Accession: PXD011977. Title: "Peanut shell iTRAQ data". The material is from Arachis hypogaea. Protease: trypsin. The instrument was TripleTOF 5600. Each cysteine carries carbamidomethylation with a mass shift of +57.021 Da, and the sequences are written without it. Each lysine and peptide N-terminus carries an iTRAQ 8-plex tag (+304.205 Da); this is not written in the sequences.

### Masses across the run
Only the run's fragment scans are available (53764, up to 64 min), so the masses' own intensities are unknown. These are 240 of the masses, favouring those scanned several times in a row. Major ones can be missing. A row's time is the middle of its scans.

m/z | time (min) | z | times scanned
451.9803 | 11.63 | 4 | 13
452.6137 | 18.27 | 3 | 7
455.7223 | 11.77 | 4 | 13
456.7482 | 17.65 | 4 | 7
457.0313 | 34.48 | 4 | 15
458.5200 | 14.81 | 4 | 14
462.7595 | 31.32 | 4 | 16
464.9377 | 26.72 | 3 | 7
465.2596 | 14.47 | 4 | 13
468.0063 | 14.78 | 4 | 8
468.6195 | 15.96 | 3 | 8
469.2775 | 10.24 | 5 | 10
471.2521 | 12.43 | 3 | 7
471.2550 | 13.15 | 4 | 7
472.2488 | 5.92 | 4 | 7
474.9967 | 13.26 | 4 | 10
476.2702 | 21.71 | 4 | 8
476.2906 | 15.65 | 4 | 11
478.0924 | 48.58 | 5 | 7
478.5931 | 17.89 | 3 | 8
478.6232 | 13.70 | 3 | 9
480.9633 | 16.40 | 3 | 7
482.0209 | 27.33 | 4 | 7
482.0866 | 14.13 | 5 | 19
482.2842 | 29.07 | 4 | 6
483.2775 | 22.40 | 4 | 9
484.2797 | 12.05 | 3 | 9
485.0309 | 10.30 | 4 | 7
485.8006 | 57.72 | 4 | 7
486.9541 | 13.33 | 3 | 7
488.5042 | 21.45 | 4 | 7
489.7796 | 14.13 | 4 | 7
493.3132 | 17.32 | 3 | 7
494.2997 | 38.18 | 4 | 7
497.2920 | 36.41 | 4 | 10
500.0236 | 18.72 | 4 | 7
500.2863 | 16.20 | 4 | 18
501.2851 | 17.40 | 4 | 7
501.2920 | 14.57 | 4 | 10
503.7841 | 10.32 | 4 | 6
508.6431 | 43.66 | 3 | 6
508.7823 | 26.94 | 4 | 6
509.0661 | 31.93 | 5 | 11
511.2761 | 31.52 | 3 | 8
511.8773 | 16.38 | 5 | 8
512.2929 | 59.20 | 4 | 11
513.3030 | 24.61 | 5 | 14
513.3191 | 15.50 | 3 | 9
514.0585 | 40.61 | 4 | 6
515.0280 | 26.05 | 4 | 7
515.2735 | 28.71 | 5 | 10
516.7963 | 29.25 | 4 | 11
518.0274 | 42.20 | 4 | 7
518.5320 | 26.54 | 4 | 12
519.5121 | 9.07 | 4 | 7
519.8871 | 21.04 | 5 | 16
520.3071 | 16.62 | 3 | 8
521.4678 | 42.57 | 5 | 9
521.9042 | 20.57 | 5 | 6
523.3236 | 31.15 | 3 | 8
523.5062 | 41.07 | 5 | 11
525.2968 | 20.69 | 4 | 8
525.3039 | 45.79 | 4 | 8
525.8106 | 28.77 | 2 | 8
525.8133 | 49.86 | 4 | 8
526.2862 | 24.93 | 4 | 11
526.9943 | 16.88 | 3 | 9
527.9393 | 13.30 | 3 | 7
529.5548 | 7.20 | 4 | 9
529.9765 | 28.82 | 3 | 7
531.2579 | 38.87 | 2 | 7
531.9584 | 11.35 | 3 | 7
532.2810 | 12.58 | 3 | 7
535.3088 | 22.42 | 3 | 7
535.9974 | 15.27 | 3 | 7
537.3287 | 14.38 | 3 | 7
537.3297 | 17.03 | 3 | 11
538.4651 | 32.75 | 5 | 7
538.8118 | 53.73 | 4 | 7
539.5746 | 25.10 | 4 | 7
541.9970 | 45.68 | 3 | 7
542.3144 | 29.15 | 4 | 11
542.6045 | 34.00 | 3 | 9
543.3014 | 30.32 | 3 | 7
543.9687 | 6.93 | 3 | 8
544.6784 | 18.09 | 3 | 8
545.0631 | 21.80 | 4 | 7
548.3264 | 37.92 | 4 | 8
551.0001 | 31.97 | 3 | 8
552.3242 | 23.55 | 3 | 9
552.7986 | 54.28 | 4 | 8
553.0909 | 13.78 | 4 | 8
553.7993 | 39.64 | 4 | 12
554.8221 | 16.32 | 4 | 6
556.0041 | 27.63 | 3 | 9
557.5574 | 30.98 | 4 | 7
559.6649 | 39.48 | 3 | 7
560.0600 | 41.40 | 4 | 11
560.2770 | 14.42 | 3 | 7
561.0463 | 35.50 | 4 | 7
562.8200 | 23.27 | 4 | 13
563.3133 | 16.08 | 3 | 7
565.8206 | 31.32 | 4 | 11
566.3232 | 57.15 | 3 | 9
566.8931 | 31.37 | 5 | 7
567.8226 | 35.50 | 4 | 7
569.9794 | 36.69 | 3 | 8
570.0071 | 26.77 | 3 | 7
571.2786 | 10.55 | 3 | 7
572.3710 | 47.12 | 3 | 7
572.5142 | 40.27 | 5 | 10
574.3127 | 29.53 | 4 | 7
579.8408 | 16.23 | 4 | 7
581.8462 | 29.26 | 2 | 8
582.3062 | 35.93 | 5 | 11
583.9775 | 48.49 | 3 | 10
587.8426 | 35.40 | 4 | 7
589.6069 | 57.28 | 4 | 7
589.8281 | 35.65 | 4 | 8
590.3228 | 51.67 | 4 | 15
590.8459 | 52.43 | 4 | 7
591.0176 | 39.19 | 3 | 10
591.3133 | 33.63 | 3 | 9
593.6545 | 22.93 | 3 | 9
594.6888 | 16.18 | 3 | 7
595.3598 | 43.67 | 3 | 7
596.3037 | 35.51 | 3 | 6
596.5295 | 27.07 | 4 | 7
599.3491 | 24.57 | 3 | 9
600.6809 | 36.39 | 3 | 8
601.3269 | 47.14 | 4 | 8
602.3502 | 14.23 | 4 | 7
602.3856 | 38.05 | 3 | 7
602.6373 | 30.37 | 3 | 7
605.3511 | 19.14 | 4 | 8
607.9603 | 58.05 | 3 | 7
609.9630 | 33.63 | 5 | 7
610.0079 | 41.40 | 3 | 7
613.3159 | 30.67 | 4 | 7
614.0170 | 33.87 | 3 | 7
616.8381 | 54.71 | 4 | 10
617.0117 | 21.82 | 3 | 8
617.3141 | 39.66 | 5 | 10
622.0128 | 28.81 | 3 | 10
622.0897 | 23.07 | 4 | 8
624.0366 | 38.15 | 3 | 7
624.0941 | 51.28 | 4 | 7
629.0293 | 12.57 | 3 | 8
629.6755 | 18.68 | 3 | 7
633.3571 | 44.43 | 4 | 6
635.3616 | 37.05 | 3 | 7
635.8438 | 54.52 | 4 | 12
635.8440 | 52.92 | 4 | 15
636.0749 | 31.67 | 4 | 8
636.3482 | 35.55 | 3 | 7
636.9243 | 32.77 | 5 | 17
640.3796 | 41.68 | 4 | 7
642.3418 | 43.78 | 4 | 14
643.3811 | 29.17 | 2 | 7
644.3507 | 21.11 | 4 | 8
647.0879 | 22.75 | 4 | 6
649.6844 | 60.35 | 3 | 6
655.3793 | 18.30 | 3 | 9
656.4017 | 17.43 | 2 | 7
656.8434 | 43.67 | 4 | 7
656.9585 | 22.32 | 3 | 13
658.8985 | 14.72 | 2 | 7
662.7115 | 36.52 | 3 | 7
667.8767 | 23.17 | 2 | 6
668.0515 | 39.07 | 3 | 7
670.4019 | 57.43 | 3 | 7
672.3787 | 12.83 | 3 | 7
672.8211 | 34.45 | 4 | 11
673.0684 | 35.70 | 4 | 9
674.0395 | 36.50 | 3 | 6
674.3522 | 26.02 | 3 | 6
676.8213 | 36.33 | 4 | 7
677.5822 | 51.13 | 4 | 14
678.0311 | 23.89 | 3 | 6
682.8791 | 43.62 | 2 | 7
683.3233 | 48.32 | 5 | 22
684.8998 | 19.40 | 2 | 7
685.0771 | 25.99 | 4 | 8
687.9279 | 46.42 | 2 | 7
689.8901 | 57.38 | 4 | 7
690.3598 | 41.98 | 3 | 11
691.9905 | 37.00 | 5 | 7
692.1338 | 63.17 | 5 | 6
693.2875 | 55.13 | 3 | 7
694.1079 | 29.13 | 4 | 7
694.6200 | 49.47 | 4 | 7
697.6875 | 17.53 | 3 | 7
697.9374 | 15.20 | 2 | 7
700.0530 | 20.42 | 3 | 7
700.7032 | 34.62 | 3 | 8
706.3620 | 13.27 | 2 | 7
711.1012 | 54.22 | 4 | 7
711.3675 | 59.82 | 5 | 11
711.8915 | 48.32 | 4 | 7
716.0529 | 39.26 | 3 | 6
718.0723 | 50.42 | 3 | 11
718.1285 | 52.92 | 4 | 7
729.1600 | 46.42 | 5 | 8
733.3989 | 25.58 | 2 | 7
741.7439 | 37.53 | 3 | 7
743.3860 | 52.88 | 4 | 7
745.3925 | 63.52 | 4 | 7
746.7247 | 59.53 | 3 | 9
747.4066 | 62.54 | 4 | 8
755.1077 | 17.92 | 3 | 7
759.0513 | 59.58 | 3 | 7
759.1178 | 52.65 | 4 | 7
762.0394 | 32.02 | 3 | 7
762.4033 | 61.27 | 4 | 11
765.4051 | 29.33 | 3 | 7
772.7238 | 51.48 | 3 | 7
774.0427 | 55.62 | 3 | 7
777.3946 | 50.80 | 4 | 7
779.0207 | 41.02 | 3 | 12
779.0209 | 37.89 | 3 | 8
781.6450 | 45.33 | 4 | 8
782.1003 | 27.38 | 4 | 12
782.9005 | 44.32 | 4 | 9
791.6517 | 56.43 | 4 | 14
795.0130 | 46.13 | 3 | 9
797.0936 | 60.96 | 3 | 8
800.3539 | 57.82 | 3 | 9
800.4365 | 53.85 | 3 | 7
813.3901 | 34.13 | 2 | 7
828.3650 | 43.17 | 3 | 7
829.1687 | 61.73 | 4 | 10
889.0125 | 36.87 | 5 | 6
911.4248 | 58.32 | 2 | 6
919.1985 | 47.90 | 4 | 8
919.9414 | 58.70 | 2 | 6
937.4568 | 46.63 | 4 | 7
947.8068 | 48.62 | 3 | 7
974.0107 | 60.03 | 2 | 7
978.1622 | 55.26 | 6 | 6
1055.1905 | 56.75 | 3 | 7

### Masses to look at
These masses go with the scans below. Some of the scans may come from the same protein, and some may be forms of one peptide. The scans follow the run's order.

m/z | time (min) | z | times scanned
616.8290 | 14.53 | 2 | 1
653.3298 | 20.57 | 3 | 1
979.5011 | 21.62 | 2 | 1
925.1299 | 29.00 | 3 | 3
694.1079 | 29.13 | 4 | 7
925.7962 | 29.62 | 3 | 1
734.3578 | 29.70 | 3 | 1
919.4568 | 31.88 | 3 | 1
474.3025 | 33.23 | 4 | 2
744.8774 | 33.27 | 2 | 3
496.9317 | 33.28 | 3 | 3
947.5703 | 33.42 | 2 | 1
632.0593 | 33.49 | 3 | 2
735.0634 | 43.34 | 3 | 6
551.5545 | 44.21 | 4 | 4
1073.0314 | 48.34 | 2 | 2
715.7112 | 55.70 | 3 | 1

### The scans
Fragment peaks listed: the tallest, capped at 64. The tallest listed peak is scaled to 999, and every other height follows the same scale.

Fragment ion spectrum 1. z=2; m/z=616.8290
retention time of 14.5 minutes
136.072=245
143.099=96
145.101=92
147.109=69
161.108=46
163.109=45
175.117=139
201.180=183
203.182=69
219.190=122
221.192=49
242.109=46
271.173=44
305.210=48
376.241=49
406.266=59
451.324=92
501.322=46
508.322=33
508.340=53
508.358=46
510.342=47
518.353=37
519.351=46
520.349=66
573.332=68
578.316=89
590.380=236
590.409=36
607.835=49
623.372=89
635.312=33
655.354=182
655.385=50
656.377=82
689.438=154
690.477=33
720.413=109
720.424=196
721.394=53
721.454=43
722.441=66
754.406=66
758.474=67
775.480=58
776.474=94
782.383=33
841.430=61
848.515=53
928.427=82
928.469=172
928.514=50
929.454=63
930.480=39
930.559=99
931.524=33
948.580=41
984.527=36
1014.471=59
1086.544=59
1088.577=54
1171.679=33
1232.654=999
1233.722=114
Potential peptides:
#1 SADGFYIR: high, 90%
Identified fragments: 175.117 = y1; 271.173 = y2-NH3; 305.210 = whole tag; 578.316 = b3; 607.835 = p-H2O++; 655.354 = y5; 841.430 = y7; 1232.654 = p

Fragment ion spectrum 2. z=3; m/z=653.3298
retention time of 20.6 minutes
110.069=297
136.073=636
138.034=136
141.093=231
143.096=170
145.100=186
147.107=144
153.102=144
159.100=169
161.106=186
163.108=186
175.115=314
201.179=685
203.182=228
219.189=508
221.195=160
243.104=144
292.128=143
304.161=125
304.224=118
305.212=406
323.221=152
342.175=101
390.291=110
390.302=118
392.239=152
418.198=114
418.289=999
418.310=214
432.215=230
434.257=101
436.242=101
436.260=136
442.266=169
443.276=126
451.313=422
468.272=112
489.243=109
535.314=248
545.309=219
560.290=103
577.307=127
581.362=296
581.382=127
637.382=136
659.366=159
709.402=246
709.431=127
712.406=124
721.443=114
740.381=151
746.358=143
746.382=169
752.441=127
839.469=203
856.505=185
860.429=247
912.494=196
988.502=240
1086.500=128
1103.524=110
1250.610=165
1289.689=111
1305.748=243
Potential peptides:
#1 IYQFNGANSNIQER: very high, 99%
Identified fragments: 304.161 = y2; 305.212 = whole tag; 390.302 = a1; 418.289 = b1; 432.215 = y3; 545.309 = y4; 581.362 = b2; 709.431 = b3; 746.382 = y6; 839.469 = b4-NH3; 860.429 = y7

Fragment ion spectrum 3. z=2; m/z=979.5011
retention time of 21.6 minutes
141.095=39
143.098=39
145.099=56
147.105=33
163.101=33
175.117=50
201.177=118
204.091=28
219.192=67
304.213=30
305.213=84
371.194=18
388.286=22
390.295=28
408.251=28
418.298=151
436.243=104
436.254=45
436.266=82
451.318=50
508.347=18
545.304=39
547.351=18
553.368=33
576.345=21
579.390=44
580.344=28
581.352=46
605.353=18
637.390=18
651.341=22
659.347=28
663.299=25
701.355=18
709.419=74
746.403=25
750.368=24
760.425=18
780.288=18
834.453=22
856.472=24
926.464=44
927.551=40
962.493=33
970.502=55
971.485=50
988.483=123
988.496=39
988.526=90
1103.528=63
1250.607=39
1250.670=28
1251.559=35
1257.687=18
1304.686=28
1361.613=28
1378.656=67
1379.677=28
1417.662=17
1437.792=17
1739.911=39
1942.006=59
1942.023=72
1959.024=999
The same neutral mass as scan 2, at another charge. The peaks in common include scan 2's b1, b2, b3 and y4.
Potential peptides:
#1 IYQFNGANSNIQER: very high, 99%
Identified fragments: 175.117 = y1; 305.213 = whole tag; 390.295 = a1; 418.298 = b1; 545.304 = y4; 553.368 = a2; 581.352 = b2; 659.347 = y5; 709.419 = b3; 970.502 = p-H2O++; 988.483 = y9

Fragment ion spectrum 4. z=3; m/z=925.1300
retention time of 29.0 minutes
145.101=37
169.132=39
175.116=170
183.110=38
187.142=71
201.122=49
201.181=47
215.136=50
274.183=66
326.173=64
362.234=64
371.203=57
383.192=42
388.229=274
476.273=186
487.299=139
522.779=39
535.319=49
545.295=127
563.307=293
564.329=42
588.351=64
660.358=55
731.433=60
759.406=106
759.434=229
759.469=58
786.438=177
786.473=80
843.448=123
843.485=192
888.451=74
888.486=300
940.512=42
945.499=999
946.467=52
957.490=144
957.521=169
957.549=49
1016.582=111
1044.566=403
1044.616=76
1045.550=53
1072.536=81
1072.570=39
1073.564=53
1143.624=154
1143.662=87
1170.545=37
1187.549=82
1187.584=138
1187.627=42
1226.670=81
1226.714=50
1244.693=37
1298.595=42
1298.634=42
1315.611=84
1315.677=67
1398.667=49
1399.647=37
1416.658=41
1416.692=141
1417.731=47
Potential peptides:
#1 GNSPVEGVVTLTQDDNGPTTVNVR: very high, 99%
Identified fragments: 175.116 = y1; 183.110 = int VT-H2O; 201.122 = int VT; 274.183 = y2; 362.234 = b1; 371.203 = y3-NH3; 383.192 = int PVEG; 388.229 = y3; 476.273 = b2; 487.299 = y4; 535.319 = a3; 545.295 = b3-H2O; 563.307 = b3; 588.351 = y5; 660.358 = b4; 731.433 = a5; 759.434 = b5; 786.438 = y7; 888.486 = b6; 945.499 = b7; 957.521 = y9; 1044.566 = b8; 1072.536 = y10; 1143.624 = b9; 1170.545 = y11-NH3; 1187.549 = y11; 1226.670 = b10-H2O; 1244.693 = b10; 1298.595 = y12-NH3; 1315.611 = y12; 1398.667 = y13-H2O; 1399.647 = y13-NH3; 1416.658 = y13

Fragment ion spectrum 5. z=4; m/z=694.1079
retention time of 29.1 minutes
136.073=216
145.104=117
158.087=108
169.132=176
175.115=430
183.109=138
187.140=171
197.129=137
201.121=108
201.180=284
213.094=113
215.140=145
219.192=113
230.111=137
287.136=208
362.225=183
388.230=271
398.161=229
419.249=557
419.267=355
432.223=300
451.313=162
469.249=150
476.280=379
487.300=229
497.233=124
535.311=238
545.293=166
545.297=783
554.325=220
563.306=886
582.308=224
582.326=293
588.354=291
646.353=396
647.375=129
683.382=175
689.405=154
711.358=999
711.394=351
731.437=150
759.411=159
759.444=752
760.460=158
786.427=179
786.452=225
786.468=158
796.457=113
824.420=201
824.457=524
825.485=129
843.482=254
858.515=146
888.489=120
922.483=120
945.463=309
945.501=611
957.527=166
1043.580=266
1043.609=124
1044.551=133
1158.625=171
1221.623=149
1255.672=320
Same neutral mass as scan 4, in a different charge state and at about the same time. Recurring here: scan 4's b6, b7, b8, y3, y4, y5, y7 and y9.
Potential peptides:
#1 GNSPVEGVVTLTQDDNGPTTVNVR: very high, 99%
Identified fragments: 388.230 = y3; 476.280 = b2; 487.300 = y4; 535.311 = a3; 545.297 = b3-H2O; 563.306 = b3; 588.354 = y5; 689.405 = y6; 731.437 = a5; 759.444 = b5; 786.452 = y7; 843.482 = y8; 888.489 = b6; 945.501 = b7; 957.527 = y9; 1044.551 = b8

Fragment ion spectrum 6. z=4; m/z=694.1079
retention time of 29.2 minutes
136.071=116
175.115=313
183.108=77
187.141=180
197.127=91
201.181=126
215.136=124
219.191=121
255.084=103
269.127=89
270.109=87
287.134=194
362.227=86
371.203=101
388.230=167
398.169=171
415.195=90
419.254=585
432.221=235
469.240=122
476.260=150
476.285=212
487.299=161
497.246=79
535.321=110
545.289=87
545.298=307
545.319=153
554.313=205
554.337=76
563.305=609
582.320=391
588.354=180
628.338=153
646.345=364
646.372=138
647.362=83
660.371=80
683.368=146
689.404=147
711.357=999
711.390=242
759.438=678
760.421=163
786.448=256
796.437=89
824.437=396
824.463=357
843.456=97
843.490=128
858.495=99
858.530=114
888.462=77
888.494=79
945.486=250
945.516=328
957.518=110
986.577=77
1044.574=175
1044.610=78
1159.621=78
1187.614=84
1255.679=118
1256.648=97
Same precursor as scan 5 and at about the same time. Recurring here: scan 5's b7, b8, y3, y4, y5, y6, y7 and y9.
Potential peptides:
#1 GNSPVEGVVTLTQDDNGPTTVNVR: very high, 99%
Identified fragments: 269.127 = int NGP; 362.227 = b1; 371.203 = y3-NH3; 388.230 = y3; 476.285 = b2; 487.299 = y4; 535.321 = a3; 545.298 = b3-H2O; 563.305 = b3; 588.354 = y5; 660.371 = b4; 689.404 = y6; 759.438 = b5; 786.448 = y7; 843.456 = y8; 888.462 = b6; 945.486 = b7; 957.518 = y9; 1044.574 = b8

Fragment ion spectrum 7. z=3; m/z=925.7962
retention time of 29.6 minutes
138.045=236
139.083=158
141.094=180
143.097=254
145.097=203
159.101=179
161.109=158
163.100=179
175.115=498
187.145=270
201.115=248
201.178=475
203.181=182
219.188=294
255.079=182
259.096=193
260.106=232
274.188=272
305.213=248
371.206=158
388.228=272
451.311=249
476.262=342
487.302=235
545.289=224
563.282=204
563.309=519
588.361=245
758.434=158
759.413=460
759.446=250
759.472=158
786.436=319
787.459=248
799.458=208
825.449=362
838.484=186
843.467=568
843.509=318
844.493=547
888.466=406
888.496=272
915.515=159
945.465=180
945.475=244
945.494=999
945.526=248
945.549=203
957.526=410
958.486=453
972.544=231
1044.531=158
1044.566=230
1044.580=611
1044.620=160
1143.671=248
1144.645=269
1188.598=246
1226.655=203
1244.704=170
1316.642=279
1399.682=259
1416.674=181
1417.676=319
Potential peptides:
#1 GNSPVEGVVTLTQDDN[+0.9840]GPTTVNVR with an M+1 precursor: high, 85%
Identified fragments: 274.188 = y2; 305.213 = whole tag; 371.206 = y3-NH3; 388.228 = y3; 487.302 = y4; 545.289 = b3-H2O; 563.309 = b3; 786.436 = y7; 825.449 = y8-H2O; 843.467 = y8; 888.466 = b6; 945.494 = b7; 958.486 = y9; 1044.566 = b8; 1226.655 = b10-H2O; 1417.676 = y13

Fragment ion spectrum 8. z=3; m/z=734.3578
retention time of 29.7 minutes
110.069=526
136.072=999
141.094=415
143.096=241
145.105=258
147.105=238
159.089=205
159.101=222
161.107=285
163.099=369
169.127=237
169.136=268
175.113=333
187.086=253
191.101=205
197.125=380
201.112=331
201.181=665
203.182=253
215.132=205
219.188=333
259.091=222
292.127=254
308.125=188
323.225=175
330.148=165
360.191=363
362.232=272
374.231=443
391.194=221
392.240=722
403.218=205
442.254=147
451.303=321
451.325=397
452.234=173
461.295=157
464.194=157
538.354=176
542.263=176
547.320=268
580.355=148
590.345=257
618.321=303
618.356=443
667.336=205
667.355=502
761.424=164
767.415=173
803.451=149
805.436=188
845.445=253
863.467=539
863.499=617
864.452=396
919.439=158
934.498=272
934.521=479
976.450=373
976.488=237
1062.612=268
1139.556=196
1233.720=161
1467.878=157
Potential peptides:
#1 SPEWN[+0.9840]GYQAPVYLSER: moderate, 80%
Identified fragments: 136.072 = imm Y; 159.089 = imm W; 391.194 = y3; 392.240 = b1; 461.295 = a2; 590.345 = a3; 667.336 = y5; 845.445 = y7-H2O; 863.467 = y7; 919.439 = b5; 934.498 = y8; 976.450 = b6

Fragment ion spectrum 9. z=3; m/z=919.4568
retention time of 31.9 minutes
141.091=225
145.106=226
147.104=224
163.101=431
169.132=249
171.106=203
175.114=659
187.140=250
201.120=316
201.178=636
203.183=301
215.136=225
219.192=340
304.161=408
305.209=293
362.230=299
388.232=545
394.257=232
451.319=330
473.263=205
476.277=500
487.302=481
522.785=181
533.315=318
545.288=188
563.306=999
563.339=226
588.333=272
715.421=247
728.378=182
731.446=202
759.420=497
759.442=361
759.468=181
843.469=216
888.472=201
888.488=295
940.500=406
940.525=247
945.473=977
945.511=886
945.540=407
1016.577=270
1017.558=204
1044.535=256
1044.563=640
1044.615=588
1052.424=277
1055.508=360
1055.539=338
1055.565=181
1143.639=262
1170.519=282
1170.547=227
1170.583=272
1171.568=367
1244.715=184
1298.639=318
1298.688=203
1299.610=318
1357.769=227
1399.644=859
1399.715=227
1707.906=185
Compared with scan 4, the neutral mass is about 17.02 Da lighter. The peaks in common include that scan's b3, b5, b6, b7, b8, b9, y3 and y4. Moved by the same mass: scan 4's y9 to 940.500, y10 to 1055.508, y11 to 1170.547, y13 to 1399.644.
Potential peptides:
#1 GNSPVEGVVTLTQDDN[-17.0265]GPTTVNVR: moderate, 75%
Identified fragments: 362.230 = b1; 388.232 = y3; 476.277 = b2; 487.302 = y4; 545.288 = b3-H2O; 563.306 = b3; 759.420 = b5; 843.469 = y8; 888.472 = b6; 940.500 = y9; 945.511 = b7; 1044.563 = b8; 1055.508 = y10; 1143.639 = b9; 1170.547 = y11; 1357.769 = b11; 1399.644 = y13

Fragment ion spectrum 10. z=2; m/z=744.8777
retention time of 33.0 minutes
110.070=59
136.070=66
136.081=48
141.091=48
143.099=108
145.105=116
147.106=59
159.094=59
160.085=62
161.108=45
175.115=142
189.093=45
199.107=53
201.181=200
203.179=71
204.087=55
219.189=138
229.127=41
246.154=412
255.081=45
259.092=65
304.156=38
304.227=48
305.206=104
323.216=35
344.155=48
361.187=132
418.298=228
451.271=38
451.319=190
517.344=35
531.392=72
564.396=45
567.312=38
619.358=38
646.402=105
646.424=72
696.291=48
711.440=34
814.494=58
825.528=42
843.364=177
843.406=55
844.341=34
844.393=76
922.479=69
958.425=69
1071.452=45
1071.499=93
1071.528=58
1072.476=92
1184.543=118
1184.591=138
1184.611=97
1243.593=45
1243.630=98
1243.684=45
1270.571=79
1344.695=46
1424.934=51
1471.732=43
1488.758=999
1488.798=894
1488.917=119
Potential peptides:
#1 LIDFGYDDAR: very high, 99%
Identified fragments: 229.127 = y2-NH3; 246.154 = y2; 344.155 = y3-NH3; 361.187 = y3; 418.298 = b1; 646.402 = b3; 696.291 = y6; 843.364 = y7; 1243.630 = b8; 1488.758 = p

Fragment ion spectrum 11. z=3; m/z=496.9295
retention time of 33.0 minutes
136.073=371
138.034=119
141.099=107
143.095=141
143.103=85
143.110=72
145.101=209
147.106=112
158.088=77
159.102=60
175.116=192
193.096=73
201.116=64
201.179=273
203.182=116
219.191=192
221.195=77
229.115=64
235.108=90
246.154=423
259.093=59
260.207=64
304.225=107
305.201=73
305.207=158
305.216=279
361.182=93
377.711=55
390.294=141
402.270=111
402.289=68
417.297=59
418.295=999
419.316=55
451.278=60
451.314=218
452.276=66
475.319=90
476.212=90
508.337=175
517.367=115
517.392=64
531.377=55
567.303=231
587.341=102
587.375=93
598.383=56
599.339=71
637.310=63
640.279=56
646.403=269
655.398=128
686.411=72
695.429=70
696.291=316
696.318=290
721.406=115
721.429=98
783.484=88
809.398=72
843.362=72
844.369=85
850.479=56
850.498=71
The same neutral mass as scan 10, in a different charge state and at about the same time. Recurring here: scan 10's b1, b3, y2, y3, y6 and y7.
Potential peptides:
#1 LIDFGYDDAR: very high, 99%
Identified fragments: 136.073 = imm Y; 175.116 = y1; 246.154 = y2; 361.182 = y3; 390.294 = a1; 418.295 = b1; 476.212 = y4; 531.377 = b2; 646.403 = b3; 696.291 = y6; 843.362 = y7; 850.498 = b5

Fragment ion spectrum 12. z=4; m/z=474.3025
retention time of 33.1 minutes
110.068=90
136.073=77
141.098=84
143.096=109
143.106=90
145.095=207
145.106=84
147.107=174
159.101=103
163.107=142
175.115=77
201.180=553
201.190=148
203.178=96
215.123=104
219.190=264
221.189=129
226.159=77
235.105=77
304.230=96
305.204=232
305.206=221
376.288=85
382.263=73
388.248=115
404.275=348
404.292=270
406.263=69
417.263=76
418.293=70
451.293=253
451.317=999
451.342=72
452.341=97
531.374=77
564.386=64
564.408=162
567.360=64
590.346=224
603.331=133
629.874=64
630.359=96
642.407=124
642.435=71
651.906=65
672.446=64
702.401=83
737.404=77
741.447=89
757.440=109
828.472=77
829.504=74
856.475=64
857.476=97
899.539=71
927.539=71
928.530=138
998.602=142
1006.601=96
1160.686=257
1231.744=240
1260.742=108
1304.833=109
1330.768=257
Potential peptides:
#1 VADFLRPGVALK: very high, 99%
Identified fragments: 226.159 = y1++; 376.288 = a1; 404.275 = b1; 417.263 = int FLR; 451.317 = y1; 564.408 = y2; 590.346 = b3; 737.404 = b4; 1006.601 = b6; 1160.686 = b8; 1304.833 = y9; 1330.768 = b10

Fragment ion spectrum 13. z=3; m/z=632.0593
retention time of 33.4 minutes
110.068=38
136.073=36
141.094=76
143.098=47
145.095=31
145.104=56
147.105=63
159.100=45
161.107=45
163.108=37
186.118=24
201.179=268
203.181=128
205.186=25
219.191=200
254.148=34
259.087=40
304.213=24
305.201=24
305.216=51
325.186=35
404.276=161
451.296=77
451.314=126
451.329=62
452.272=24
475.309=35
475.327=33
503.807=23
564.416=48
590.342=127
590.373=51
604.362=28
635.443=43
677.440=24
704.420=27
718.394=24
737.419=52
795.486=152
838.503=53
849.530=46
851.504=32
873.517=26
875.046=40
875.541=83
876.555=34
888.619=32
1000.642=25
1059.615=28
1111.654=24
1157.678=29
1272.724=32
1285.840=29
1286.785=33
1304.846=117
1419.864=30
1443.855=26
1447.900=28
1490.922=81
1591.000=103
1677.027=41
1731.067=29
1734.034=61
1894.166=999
Same neutral mass as scan 12, in a different charge state and at about the same time. Recurring here: that scan's b1, b3, b4, y1, y2 and y9.
Potential peptides:
#1 VADFLRPGVALK: very high, 99%
Identified fragments: 305.216 = whole tag; 404.276 = b1; 451.314 = y1; 475.327 = b2; 503.807 = b6++; 564.416 = y2; 590.342 = b3; 635.443 = y3; 737.419 = b4; 1304.846 = y9; 1419.864 = y10; 1443.855 = b11; 1490.922 = y11

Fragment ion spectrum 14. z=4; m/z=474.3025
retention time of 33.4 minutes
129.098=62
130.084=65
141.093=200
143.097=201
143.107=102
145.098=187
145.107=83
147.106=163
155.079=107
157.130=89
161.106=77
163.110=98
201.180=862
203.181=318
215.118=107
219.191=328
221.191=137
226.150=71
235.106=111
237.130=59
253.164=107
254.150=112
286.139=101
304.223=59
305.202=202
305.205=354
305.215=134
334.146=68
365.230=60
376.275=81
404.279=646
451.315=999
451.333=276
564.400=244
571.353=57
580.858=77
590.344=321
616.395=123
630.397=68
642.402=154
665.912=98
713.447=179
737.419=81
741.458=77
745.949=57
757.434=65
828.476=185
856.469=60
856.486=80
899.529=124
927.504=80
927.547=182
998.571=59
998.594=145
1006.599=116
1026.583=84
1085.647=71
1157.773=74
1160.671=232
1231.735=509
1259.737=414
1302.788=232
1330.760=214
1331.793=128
Same precursor as scan 12 and at about the same time. Recurring here: scan 12's b1, b3, b4, b6, b8, b10, y1 and y2.
Potential peptides:
#1 VADFLRPGVALK: very high, 99%
Identified fragments: 254.150 = int PGV; 404.279 = b1; 451.315 = y1; 564.400 = y2; 590.344 = b3; 737.419 = b4; 745.949 = y11++; 1006.599 = b6; 1085.647 = b7-H2O; 1157.773 = y8; 1160.671 = b8; 1231.735 = a9; 1259.737 = b9; 1330.760 = b10

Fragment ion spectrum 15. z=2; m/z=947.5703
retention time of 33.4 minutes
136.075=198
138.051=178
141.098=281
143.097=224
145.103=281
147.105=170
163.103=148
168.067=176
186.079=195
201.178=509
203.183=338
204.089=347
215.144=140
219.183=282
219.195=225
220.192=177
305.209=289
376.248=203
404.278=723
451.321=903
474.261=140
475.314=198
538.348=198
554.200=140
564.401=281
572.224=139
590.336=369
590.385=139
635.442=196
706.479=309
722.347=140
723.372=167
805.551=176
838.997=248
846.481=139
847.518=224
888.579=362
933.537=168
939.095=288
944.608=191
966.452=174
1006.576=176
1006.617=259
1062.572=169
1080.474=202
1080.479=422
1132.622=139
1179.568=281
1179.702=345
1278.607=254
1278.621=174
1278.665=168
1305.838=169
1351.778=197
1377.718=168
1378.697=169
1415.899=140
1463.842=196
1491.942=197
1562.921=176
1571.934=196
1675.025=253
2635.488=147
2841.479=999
The same neutral mass as scan 13, in a different charge state and at about the same time. Shared peaks include that scan's b1, b3, y1 and y3.
Potential peptides:
#1 VADFLRPGVALK: very high, 99%
Identified fragments: 305.209 = whole tag; 404.278 = b1; 451.321 = y1; 475.314 = b2; 564.401 = y2; 590.336 = b3; 635.442 = y3; 888.579 = y6; 939.095 = p-NH3++; 1006.617 = b6

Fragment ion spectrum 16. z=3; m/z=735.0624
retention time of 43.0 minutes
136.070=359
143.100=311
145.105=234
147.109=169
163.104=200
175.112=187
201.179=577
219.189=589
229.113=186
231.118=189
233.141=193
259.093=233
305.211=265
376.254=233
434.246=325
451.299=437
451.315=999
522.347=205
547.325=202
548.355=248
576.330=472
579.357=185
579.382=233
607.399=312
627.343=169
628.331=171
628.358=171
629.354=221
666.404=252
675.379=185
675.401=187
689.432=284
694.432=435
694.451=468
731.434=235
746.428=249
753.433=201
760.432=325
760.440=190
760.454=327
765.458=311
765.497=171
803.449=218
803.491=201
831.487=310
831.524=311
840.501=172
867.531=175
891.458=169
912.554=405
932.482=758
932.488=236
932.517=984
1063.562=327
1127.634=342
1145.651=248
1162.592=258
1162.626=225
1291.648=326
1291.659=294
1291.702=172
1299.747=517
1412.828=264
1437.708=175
Potential peptides:
#1 AEALAALNSAFSSSGAK: very high, 98%
Identified fragments: 305.211 = whole tag; 376.254 = b1; 451.315 = y1; 522.347 = y2; 576.330 = b3; 579.382 = y3; 666.404 = y4; 753.433 = y5; 760.454 = b5; 803.491 = a6; 831.487 = b6; 1127.634 = b9-H2O; 1145.651 = b9

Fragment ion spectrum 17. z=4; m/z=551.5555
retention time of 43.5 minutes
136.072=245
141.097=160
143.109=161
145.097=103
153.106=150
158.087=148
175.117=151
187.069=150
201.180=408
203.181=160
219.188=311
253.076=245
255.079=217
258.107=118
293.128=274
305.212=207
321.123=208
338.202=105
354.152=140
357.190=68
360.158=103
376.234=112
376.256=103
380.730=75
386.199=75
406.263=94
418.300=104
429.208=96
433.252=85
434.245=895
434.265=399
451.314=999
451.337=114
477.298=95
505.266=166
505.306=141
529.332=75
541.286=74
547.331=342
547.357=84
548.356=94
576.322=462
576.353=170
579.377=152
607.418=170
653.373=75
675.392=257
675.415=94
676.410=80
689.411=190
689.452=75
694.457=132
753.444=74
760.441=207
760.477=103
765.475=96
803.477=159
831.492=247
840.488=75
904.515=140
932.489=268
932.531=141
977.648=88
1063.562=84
Same neutral mass as scan 16, at another charge and at about the same time. The peaks in common include that scan's b1, b3, b5, b6, y1, y3 and y5.
Potential peptides:
#1 AEALAALNSAFSSSGAK: very high, 99%
Identified fragments: 305.212 = whole tag; 376.256 = b1; 451.314 = y1; 477.298 = a2; 576.322 = b3; 579.377 = y3; 689.411 = b4; 753.444 = y5; 760.441 = b5; 831.492 = b6; 840.488 = y6

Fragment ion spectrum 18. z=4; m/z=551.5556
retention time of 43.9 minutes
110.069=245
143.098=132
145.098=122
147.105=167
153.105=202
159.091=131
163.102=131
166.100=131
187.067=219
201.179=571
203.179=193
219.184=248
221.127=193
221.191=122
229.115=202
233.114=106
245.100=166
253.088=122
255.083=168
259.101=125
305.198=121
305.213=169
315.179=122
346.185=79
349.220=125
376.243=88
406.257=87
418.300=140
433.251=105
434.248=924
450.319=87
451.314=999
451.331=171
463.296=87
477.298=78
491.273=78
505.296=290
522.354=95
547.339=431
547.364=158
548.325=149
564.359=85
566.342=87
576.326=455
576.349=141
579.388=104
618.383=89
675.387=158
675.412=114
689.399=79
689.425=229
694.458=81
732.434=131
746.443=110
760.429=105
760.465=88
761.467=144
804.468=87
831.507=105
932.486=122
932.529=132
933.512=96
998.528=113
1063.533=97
Same precursor as scan 17 and at about the same time. Recurring here: that scan's b3, b4, y1 and y3.
Potential peptides:
#1 AEALAALNSAFSSSGAK: very high, 99%
Identified fragments: 305.213 = whole tag; 376.243 = b1; 451.314 = y1; 477.298 = a2; 505.296 = b2; 522.354 = y2; 548.325 = a3; 576.326 = b3; 579.388 = y3; 689.425 = b4; 760.465 = b5

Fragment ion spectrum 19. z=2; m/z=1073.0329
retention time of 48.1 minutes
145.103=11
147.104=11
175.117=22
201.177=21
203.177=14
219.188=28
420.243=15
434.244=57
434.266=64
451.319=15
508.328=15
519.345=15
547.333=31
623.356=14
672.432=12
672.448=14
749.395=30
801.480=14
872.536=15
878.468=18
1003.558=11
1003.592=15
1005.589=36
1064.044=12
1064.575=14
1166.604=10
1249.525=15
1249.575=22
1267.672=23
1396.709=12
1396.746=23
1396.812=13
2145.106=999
Potential peptides:
#1 EISDETYMAESIALIR: high, 90%
Identified fragments: 175.117 = y1; 519.345 = a2; 547.333 = b2; 672.448 = y6; 749.395 = b4; 801.480 = y7; 872.536 = y8; 1003.558 = y9; 1064.044 = p-H2O++; 1166.604 = y10; 1267.672 = y11; 1396.709 = y12; 2145.106 = p

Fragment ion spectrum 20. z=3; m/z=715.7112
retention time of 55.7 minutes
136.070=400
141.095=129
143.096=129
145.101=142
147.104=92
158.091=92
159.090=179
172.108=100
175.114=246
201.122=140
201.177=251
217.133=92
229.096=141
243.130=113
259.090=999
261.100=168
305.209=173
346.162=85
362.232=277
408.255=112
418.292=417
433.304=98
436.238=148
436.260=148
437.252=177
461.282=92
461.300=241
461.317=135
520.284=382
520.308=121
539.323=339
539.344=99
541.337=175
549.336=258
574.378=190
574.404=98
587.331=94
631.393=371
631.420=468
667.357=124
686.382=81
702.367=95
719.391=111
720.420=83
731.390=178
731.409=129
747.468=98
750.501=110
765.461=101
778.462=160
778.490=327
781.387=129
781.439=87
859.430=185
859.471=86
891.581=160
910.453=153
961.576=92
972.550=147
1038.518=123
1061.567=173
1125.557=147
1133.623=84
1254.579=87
Potential peptides:
#1 GVLGFLESQENFPFTR: very high, 99%
Identified fragments: 158.091 = y1-NH3; 362.232 = b1; 433.304 = a2; 461.300 = b2; 520.284 = y4; 574.378 = b3; 631.420 = b4; 667.357 = y5; 778.490 = b5; 781.387 = y6; 910.453 = y7; 1038.518 = y8; 1254.579 = y10

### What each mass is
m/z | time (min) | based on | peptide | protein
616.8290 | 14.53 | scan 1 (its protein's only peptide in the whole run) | SADGFYIR | Glucose-1-phosphate adenylyltransferase (A0A445CFS5) (rests on one peptide)
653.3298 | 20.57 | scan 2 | IYQFNGANSNIQER | HP domain-containing protein (A0A445E0T2)
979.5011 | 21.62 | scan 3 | IYQFNGANSNIQER | HP domain-containing protein (A0A445E0T2)
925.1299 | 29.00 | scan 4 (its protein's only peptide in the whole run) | GNSPVEGVVTLTQDDNGPTTVNVR | Superoxide dismutase [Cu-Zn] (A0A445E4U2) (rests on one peptide)
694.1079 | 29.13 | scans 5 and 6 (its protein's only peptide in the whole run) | GNSPVEGVVTLTQDDNGPTTVNVR | Superoxide dismutase [Cu-Zn] (A0A445E4U2) (rests on one peptide)
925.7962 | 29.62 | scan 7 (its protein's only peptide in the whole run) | GNSPVEGVVTLTQDDN[+0.9840]GPTTVNVR with an M+1 precursor | Superoxide dismutase [Cu-Zn] (A0A445E4U2) (rests on one peptide)
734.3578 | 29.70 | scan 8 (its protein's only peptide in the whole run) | SPEWN[+0.9840]GYQAPVYLSER (uncertain) | C3H1-type domain-containing protein (A0A445DWR0), if the peptide is right (rests on one peptide)
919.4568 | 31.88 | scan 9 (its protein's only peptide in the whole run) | GNSPVEGVVTLTQDDN[-17.0265]GPTTVNVR (uncertain) | Superoxide dismutase [Cu-Zn] (A0A445E4U2), if the peptide is right (rests on one peptide)
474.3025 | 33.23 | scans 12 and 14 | VADFLRPGVALK | HP domain-containing protein (A0A445E0T2)
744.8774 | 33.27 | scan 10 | LIDFGYDDAR | DNA-directed RNA polymerase subunit beta (A0A445B506)
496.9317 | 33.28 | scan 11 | LIDFGYDDAR | DNA-directed RNA polymerase subunit beta (A0A445B506)
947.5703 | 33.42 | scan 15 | VADFLRPGVALK | HP domain-containing protein (A0A445E0T2)
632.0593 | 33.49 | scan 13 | VADFLRPGVALK | HP domain-containing protein (A0A445E0T2)
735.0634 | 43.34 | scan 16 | AEALAALNSAFSSSGAK | HP domain-containing protein (A0A445E0T2)
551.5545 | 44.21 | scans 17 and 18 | AEALAALNSAFSSSGAK | HP domain-containing protein (A0A445E0T2)
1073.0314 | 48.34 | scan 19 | EISDETYMAESIALIR | HP domain-containing protein (A0A445E0T2)
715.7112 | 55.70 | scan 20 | GVLGFLESQENFPFTR | DNA-directed RNA polymerase subunit beta (A0A445B506)

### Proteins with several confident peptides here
- Scans 2, 3, 12, 13, 14, 15, 16, 17, 18 and 19: 4 peptides of HP domain-containing protein (Ahy_A03g015563, A0A445E0T2). These scans cover residues 176-189, 510-525, 579-590 and 801-817 of its 970 residues.
- Scans 10, 11 and 20: 2 peptides of DNA-directed RNA polymerase subunit beta (Ahy_A10g048325, A0A445B506). These scans cover residues 314-323 and 955-970 of its 1194 residues.